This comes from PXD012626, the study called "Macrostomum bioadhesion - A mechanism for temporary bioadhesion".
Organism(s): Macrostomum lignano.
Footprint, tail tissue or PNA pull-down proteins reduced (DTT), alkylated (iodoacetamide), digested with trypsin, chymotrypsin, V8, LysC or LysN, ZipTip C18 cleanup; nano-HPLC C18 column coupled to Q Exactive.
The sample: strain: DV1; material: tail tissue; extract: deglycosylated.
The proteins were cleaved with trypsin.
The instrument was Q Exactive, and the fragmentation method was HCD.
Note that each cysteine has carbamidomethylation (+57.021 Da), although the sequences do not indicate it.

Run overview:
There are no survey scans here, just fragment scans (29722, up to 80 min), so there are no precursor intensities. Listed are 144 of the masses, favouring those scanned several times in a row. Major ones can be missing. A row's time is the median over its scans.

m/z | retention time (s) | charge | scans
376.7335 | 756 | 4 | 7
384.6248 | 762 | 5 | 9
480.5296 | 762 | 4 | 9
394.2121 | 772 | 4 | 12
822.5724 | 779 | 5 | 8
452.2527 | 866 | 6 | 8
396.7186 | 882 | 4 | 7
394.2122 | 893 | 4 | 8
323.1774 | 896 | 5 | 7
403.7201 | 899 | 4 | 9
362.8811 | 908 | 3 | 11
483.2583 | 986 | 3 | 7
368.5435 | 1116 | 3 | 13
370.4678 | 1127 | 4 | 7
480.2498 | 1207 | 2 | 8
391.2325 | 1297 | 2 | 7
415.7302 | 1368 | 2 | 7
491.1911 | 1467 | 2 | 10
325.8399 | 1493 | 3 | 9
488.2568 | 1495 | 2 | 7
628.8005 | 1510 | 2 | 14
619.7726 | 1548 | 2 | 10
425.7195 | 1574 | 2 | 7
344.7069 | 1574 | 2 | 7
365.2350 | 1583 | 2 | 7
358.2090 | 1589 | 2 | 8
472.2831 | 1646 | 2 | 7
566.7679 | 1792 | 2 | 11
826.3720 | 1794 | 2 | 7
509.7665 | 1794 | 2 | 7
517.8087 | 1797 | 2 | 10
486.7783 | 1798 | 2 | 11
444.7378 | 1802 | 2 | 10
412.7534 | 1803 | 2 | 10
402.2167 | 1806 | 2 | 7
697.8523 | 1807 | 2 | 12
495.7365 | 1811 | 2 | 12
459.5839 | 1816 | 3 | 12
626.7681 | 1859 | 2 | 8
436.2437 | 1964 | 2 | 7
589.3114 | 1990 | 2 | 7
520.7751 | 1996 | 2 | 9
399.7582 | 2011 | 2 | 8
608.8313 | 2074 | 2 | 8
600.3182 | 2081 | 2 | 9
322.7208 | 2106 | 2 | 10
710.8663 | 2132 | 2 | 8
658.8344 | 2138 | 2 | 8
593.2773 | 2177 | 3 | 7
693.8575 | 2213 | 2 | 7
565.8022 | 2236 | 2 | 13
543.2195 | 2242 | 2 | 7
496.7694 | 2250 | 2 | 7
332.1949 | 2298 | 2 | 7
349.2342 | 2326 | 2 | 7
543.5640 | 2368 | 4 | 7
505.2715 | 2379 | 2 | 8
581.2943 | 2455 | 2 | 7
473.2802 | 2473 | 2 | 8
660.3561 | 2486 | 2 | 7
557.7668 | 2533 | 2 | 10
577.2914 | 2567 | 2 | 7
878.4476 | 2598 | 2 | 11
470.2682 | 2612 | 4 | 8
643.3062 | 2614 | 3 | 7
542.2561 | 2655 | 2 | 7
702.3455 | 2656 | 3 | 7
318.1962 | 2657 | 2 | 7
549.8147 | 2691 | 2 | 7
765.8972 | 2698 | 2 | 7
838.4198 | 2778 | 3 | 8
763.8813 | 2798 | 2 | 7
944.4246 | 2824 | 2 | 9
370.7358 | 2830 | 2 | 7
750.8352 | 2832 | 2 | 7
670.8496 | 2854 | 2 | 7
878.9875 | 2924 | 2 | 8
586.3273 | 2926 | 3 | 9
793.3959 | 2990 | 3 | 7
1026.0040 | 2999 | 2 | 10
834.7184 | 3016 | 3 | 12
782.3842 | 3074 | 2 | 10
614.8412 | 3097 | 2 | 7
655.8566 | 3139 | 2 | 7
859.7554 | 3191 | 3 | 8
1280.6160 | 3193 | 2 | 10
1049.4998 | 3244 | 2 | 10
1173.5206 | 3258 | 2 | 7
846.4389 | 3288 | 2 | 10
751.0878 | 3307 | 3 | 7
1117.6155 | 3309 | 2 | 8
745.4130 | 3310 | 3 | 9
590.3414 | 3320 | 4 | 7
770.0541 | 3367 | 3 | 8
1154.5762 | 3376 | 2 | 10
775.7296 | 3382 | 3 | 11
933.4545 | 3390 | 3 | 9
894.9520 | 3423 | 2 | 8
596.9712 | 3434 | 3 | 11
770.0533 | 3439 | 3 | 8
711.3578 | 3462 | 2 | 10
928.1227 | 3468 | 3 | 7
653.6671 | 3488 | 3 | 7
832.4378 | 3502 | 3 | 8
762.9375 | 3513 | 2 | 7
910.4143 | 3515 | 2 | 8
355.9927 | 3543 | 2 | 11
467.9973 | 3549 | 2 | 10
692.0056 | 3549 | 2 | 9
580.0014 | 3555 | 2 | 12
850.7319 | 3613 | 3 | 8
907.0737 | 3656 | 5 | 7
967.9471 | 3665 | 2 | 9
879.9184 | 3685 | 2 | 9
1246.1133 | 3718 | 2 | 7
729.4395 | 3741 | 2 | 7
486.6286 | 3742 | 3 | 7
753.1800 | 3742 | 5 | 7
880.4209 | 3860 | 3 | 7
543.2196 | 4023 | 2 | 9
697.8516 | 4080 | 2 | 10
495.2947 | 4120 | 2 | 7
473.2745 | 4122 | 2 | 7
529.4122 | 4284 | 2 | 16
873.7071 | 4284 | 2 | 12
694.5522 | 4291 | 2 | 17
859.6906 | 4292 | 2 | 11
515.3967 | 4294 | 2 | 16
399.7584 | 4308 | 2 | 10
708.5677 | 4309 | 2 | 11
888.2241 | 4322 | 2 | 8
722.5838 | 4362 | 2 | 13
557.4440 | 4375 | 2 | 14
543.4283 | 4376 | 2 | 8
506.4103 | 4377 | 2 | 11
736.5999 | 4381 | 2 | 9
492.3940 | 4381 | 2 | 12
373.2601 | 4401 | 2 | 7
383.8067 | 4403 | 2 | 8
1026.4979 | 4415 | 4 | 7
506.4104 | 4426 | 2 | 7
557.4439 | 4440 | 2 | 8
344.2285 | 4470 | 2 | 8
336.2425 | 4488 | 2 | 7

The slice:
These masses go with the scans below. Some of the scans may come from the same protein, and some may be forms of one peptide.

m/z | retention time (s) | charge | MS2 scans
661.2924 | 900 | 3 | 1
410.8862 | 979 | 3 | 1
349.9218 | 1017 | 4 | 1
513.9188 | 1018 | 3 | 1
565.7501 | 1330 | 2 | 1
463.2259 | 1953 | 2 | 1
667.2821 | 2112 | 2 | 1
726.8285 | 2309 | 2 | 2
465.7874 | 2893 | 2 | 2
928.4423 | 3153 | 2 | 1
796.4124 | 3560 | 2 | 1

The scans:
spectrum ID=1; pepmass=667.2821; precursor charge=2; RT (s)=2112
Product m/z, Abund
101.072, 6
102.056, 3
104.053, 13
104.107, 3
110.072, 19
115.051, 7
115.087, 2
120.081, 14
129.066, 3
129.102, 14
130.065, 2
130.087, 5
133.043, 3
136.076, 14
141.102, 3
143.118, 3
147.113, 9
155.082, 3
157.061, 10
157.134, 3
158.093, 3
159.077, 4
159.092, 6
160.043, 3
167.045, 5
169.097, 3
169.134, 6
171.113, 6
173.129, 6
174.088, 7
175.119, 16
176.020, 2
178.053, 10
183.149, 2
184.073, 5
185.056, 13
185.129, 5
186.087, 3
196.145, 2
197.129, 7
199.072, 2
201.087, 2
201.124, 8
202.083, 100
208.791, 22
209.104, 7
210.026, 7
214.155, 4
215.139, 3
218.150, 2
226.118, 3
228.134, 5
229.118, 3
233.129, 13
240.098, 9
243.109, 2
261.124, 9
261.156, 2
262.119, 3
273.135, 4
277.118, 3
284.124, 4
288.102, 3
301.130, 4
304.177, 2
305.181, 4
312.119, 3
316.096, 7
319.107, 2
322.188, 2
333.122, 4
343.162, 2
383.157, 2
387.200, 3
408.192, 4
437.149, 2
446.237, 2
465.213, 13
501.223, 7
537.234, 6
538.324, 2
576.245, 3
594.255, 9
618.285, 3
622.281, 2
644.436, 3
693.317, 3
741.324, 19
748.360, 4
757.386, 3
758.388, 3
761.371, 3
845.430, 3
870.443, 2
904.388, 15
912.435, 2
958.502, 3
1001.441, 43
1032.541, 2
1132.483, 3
Possible sequences:
1. SNMPYFECSAK | 99%
Ion assignments: 147.113 y1 | 218.150 y2 | 305.181 y3 | 465.213 y4 | 594.255 y5 | 741.324 y6 | 904.388 y7 | 1001.441 y8 | 501.223 y8++ | 1132.483 y9 | 202.083 b2 | 333.122 b3 | 129.102 y1-H2O | 130.087 y1-NH3 | 201.124 y2-NH3 | 576.245 y5-H2O | 184.073 b2-H2O | 185.056 b2-NH3 | 316.096 b3-NH3 | 174.088 a2 | 159.077 internal SA | 233.129 internal PY-CO | 261.124 internal PY | 277.118 internal FE | 319.107 internal CSA | 408.192 internal PYF | 437.149 internal FEC | 537.234 internal PYFE | 102.056 Imm-E | 104.053 Imm-M | 120.081 Imm-F | 133.043 Imm-C(cam) | 136.076 Imm-Y

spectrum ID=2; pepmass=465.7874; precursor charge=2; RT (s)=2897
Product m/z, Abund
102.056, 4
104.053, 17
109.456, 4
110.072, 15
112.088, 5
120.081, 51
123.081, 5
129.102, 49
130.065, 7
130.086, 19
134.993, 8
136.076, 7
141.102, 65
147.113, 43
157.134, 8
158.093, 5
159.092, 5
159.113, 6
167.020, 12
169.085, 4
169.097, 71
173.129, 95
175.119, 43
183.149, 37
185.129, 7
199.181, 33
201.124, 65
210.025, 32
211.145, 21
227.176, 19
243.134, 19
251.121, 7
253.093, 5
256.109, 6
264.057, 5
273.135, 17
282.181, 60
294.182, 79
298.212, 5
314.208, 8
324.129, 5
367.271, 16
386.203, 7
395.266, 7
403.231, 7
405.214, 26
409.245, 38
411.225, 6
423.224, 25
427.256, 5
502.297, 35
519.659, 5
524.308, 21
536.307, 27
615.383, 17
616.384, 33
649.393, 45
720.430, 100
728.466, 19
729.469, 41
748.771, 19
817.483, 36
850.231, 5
Possible sequences:
1. LPALIEFK | 99%
Ion assignments: 147.113 y1 | 294.182 y2 | 423.224 y3 | 536.307 y4 | 649.393 y5 | 720.430 y6 | 817.483 y7 | 409.245 y7++ | 211.145 b2 | 282.181 b3 | 395.266 b4 | 129.102 y1-H2O | 130.086 y1-NH3 | 405.214 y3-H2O | 183.149 a2 | 367.271 a4 | 141.102 internal PA-CO | 157.134 internal AL-CO | 169.097 internal PA | 185.129 internal AL | 199.181 internal LI-CO | 227.176 internal LI | 243.134 internal IE | 298.212 internal ALI | 427.256 internal ALIE | 524.308 internal PALIE | 102.056 Imm-E | 120.081 Imm-F

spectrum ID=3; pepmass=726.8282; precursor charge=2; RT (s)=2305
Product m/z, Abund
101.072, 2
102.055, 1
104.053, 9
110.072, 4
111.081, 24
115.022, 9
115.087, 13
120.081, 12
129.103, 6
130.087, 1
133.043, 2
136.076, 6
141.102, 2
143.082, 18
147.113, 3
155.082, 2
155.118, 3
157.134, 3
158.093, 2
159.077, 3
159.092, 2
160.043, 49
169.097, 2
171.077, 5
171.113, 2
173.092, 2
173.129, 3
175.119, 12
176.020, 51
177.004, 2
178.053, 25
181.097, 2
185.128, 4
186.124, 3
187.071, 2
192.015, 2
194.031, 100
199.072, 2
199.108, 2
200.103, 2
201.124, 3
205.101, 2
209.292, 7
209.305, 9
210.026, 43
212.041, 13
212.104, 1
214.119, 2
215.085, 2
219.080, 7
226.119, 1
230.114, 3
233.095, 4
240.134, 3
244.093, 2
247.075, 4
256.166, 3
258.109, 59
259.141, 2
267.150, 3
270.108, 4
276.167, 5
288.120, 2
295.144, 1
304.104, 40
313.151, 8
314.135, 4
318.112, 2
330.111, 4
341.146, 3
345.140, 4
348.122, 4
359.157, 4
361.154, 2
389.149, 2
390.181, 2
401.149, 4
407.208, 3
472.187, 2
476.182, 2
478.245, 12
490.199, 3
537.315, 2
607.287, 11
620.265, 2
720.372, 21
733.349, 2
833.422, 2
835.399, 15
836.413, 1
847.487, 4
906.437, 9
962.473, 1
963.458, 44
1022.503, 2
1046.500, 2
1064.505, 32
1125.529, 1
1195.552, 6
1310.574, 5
Possible sequences: no confident match

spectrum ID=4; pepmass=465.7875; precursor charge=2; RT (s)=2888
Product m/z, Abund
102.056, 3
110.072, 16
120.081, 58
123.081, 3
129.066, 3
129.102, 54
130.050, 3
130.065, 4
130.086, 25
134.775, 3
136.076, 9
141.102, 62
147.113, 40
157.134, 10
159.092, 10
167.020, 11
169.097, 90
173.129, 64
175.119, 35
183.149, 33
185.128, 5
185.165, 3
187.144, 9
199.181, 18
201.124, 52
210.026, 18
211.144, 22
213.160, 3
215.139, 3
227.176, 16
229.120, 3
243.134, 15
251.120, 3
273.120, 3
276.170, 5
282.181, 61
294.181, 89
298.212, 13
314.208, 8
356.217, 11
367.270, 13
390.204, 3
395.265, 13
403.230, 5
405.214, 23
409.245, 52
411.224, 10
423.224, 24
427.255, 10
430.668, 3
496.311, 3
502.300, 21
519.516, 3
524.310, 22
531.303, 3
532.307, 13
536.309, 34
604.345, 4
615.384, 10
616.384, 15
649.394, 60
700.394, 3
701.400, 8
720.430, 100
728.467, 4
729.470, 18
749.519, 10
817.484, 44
The same precursor as scan 2 and at about the same time. The peaks in common include scan 2's y1, y2, y3, y4, y5, y6, y7 and y7++.
Possible sequences:
1. LPALIEFK | 99%
Ion assignments: 147.113 y1 | 294.181 y2 | 423.224 y3 | 536.309 y4 | 649.394 y5 | 720.430 y6 | 817.484 y7 | 409.245 y7++ | 211.144 b2 | 282.181 b3 | 395.265 b4 | 129.102 y1-H2O | 130.086 y1-NH3 | 276.170 y2-H2O | 405.214 y3-H2O | 183.149 a2 | 367.270 a4 | 141.102 internal PA-CO | 157.134 internal AL-CO | 169.097 internal PA | 185.128 internal AL | 199.181 internal LI-CO | 215.139 internal IE-CO | 227.176 internal LI | 243.134 internal IE | 298.212 internal ALI | 356.217 internal LIE | 390.204 internal IEF | 427.255 internal ALIE | 524.310 internal PALIE | 102.056 Imm-E | 120.081 Imm-F

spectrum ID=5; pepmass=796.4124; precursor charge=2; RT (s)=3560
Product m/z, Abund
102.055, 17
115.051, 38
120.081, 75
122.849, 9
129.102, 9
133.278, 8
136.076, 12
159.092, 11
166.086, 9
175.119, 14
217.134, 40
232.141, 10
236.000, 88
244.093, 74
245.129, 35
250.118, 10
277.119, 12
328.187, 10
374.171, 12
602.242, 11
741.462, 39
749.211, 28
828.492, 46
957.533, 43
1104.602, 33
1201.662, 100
Possible sequences:
1. GGEFPFESPLSLVGR | 99%
Ion assignments: 175.119 y1 | 232.141 y2 | 741.462 y7 | 828.492 y8 | 957.533 y9 | 1104.602 y10 | 1201.662 y11 | 115.051 b2 | 244.093 b3 | 217.134 internal FP-CO | 245.129 internal FP | 277.119 internal EF | 374.171 internal EFP | 102.055 Imm-E | 120.081 Imm-F

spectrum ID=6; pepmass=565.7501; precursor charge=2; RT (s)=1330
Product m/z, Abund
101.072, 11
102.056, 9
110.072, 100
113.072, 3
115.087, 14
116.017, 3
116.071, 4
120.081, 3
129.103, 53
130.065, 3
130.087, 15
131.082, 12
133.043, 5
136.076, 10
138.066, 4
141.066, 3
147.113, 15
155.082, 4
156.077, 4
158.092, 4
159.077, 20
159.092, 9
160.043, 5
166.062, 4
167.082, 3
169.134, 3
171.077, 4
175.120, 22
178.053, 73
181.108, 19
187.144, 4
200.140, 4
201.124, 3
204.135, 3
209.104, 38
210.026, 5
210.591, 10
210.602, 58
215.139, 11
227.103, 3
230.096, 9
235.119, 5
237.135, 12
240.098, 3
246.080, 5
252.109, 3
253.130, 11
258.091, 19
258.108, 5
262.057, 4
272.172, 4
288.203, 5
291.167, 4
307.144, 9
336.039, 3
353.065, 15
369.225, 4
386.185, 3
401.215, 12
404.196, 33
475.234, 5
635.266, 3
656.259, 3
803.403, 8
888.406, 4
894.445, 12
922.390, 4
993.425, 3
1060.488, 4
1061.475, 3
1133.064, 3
Possible sequences: none found

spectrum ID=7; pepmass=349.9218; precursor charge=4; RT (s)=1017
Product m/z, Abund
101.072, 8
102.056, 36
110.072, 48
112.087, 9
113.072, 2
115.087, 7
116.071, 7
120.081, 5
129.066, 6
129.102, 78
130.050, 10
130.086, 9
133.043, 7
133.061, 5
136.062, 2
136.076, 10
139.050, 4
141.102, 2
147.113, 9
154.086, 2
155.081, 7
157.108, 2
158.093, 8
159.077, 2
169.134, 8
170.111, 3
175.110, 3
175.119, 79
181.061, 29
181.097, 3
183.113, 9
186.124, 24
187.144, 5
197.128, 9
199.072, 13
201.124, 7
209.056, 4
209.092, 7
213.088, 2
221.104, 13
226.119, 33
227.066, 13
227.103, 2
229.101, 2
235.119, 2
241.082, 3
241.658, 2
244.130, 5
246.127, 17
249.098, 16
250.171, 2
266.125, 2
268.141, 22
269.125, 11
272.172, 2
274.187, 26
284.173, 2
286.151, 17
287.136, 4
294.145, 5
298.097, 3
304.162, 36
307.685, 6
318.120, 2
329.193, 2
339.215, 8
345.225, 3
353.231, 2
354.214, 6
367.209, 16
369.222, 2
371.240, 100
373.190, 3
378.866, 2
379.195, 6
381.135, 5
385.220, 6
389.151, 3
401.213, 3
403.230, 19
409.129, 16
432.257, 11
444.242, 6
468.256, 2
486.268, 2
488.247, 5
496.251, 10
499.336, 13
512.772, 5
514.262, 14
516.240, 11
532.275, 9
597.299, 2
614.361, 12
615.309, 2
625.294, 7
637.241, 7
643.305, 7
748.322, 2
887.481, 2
Possible sequences:
1. EDQHCIDKPVR | 99%
Ion assignments: 175.119 y1 | 274.187 y2 | 371.240 y3 | 186.124 y3++ | 499.336 y4 | 250.171 y4++ | 614.361 y5 | 307.685 y5++ | 887.481 y7 | 444.242 y7++ | 512.772 y8++ | 157.108 y1-H2O | 158.093 y1-NH3 | 353.231 y3-H2O | 354.214 y3-NH3 | 241.658 y4-NH3++ | 227.066 b2-H2O | 102.056 a1 | 389.151 internal CID | 101.072 Imm-Q | 110.072 Imm-H | 112.087 Imm-R-NH3 | 133.043 Imm-C(cam)

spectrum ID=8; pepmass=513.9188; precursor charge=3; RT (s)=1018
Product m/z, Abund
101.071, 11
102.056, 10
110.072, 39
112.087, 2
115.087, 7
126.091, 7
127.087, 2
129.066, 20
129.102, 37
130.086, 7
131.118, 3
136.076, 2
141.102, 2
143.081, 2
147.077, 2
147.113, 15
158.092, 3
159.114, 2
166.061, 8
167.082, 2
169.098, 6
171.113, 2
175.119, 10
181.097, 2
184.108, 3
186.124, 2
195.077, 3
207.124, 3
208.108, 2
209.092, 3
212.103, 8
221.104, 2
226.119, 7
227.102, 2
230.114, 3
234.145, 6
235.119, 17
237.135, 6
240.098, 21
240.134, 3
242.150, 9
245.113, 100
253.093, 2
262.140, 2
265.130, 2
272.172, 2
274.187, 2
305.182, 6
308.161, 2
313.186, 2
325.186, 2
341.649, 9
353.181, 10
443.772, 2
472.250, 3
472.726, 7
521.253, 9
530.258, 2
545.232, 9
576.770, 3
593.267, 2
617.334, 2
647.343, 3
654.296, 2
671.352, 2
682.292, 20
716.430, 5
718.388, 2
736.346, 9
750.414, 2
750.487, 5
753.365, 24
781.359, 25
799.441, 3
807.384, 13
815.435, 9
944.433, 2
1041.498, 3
Possible sequences:
1. EQLQPHASQTDASK | 99%
Ion assignments: 147.113 y1 | 234.145 y2 | 305.182 y3 | 521.253 y5 | 736.346 y7 | 807.384 y8 | 944.433 y9 | 472.726 y9++ | 1041.498 y10 | 129.102 y1-H2O | 130.086 y1-NH3 | 576.770 y11-NH3++ | 240.098 b2-H2O | 353.181 b3-H2O | 102.056 a1 | 230.114 a2 | 101.071 Imm-Q | 110.072 Imm-H

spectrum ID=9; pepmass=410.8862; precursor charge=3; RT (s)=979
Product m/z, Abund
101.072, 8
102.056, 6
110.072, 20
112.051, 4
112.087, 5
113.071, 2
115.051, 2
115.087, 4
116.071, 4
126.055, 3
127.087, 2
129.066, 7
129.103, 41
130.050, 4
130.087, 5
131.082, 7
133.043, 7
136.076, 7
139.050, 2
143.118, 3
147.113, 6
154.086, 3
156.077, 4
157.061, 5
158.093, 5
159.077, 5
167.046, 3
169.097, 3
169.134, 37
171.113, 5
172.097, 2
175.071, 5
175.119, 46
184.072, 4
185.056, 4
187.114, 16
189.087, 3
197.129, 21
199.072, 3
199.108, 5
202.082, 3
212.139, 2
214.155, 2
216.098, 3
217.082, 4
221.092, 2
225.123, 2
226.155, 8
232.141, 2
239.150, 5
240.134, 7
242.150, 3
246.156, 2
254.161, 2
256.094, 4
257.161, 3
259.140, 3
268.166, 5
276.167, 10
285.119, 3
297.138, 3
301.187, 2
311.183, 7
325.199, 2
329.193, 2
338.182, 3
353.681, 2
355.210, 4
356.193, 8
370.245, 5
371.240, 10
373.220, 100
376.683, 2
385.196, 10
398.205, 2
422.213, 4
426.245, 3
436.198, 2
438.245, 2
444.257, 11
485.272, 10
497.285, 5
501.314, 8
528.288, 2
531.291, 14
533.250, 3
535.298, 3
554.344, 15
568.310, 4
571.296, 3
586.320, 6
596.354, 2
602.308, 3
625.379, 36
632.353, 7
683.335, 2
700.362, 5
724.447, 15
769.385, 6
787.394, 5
Possible sequences:
1. KQLDTNSAPTR | 99%
Ion assignments: 175.119 y1 | 276.167 y2 | 373.220 y3 | 187.114 y3++ | 444.257 y4 | 531.291 y5 | 257.161 b2 | 370.245 b3 | 485.272 b4 | 586.320 b5 | 700.362 b6 | 787.394 b7 | 158.093 y1-NH3 | 259.140 y2-NH3 | 355.210 y3-H2O | 356.193 y3-NH3 | 426.245 y4-H2O | 239.150 b2-H2O | 240.134 b2-NH3 | 568.310 b5-H2O | 683.335 b6-NH3 | 769.385 b7-H2O | 385.196 b7-H2O++ | 101.072 Imm-Q | 112.087 Imm-R-NH3

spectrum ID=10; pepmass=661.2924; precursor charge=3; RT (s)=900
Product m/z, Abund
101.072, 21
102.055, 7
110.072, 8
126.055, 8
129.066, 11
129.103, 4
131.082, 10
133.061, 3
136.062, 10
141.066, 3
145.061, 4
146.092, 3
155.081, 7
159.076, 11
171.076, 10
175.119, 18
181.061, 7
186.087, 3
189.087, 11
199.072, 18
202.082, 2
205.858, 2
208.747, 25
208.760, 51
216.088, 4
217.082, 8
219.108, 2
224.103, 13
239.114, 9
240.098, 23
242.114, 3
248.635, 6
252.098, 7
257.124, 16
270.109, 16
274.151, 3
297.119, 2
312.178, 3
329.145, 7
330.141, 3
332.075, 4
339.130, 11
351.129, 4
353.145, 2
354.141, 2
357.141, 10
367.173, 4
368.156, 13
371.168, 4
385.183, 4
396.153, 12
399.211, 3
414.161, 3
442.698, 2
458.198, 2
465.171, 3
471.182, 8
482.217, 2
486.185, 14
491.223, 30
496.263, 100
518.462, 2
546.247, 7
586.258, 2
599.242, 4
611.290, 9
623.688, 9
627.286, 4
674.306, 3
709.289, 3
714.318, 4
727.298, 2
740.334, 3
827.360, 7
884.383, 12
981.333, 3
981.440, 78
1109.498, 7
Possible sequences:
1. ESASGGQQQQPGSEDPSHR | 99%
Ion assignments: 175.119 y1 | 312.178 y2 | 399.211 y3 | 496.263 y4 | 248.635 y4++ | 611.290 y5 | 740.334 y6 | 827.360 y7 | 884.383 y8 | 442.698 y8++ | 981.440 y9 | 491.223 y9++ | 1109.498 y10 | 217.082 b2 | 482.217 y9-H2O++ | 546.247 y10-H2O++ | 674.306 y12-H2O++ | 199.072 b2-H2O | 270.109 b3-H2O | 357.141 b4-H2O | 414.161 b5-H2O | 471.182 b6-H2O | 599.242 b7-H2O | 727.298 b8-H2O | 102.055 a1 | 189.087 a2 | 131.082 internal SA-CO | 141.066 internal SA-H2O | 145.061 internal SG | 155.081 internal PG | 159.076 internal SA | 186.087 internal GQ | 202.082 internal SGG | 224.103 internal PGS-H2O | 242.114 internal PGS | 257.124 internal QQ | 330.141 internal SGGQ | 371.168 internal GGQQ | 385.183 internal QQQ | 486.185 internal PGSED | 101.072 Imm-Q | 110.072 Imm-H

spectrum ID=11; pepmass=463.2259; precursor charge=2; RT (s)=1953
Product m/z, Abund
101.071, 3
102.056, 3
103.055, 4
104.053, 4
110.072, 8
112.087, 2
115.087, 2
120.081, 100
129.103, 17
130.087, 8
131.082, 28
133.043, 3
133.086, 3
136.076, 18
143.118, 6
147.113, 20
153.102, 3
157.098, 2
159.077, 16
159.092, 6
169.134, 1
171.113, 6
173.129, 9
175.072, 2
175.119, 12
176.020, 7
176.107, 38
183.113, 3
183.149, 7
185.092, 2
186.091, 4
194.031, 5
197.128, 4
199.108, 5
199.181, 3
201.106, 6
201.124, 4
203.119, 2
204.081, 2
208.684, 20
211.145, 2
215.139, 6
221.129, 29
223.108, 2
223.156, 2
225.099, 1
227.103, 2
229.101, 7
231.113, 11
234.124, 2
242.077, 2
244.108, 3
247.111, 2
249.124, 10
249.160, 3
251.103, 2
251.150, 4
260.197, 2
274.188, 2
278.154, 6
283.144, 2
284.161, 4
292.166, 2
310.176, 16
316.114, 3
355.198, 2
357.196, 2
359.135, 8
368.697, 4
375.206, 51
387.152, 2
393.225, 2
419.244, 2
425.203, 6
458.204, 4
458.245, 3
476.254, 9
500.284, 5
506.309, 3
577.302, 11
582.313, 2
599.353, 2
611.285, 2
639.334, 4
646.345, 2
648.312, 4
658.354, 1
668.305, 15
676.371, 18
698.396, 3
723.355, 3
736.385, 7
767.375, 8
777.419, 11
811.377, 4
Possible sequences:
1. SAVGWDYK | 99%
Ion assignments: 147.113 y1 | 310.176 y2 | 425.203 y3 | 611.285 y4 | 668.305 y5 | 767.375 y6 | 159.077 b2 | 129.103 y1-H2O | 130.087 y1-NH3 | 292.166 y2-H2O | 131.082 a2 | 136.076 Imm-Y | 159.092 Imm-W

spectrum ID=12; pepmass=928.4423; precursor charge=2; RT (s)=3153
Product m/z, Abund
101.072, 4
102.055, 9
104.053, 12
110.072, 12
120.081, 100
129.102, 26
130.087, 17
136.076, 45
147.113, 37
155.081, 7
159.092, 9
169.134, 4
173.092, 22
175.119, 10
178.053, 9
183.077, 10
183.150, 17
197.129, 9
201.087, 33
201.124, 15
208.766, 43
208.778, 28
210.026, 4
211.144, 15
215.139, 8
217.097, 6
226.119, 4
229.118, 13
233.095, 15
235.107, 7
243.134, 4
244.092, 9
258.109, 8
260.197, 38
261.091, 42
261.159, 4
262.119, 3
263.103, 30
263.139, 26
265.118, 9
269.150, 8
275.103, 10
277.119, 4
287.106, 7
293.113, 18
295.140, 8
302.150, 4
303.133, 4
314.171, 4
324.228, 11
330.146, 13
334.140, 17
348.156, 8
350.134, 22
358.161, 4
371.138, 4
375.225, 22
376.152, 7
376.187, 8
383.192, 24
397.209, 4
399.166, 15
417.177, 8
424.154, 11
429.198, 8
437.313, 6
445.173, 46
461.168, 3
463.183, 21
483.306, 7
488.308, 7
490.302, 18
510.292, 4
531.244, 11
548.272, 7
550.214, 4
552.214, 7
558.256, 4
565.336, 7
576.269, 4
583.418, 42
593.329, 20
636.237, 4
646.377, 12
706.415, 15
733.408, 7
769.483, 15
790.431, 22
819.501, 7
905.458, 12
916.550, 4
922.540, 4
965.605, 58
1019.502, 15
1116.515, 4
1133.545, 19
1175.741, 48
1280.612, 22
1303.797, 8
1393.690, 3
Possible sequences:
1. EAFDLFNNDGSGTIDIK | 99%
Ion assignments: 147.113 y1 | 260.197 y2 | 375.225 y3 | 488.308 y4 | 646.377 y6 | 733.408 y7 | 790.431 y8 | 905.458 y9 | 1019.502 y10 | 1133.545 y11 | 1280.612 y12 | 1393.690 y13 | 201.087 b2 | 348.156 b3 | 463.183 b4 | 576.269 b5 | 129.102 y1-H2O | 130.087 y1-NH3 | 1116.515 y11-NH3 | 183.077 b2-H2O | 330.146 b3-H2O | 445.173 b4-H2O | 558.256 b5-H2O | 102.055 a1 | 173.092 a2 | 548.272 a5 | 334.140 internal AFD | 376.187 internal FDL | 120.081 Imm-F

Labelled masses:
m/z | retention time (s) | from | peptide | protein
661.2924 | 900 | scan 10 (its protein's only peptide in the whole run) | ESASGGQQQQPGSEDPSHR | SH3 domain-containing protein (A0A267EP19) (rests on one peptide)
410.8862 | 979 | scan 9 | KQLDTNSAPTR | a variant or close relative of ZP domain-containing protein (A0A1I8GUA1)
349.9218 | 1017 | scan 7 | EDQHCIDKPVR | ZP domain-containing protein (A0A1I8GUA1)
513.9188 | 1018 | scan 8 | EQLQPHASQTDASK | SH3 domain-containing protein (A0A267FX63)
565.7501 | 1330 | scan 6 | unknown | -
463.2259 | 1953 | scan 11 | SAVGWDYK | SH3 domain-containing protein (A0A267FX63)
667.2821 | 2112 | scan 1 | SNMPYFECSAK | Ras-related protein Rab-7b (A0A1I8HID6)
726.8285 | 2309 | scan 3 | unknown | -
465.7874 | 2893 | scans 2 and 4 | LPALIEFK | ZP domain-containing protein (A0A1I8GUA1)
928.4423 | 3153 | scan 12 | EAFDLFNNDGSGTIDIK | Calmodulin (A0A1I8IBA6)
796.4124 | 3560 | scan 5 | GGEFPFESPLSLVGR | ZP domain-containing protein (A0A1I8GUA1)

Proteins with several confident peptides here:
- Scans 2, 4, 5, 7 and 9: 4 peptides of ZP domain-containing protein (A0A1I8GUA1) or of its close relatives.
- Scans 8 and 11: 2 peptides of SH3 domain-containing protein (BOX15_Mlig001183g1, A0A267FX63). These scans cover residues 139-146 and 332-345 of its 489 residues.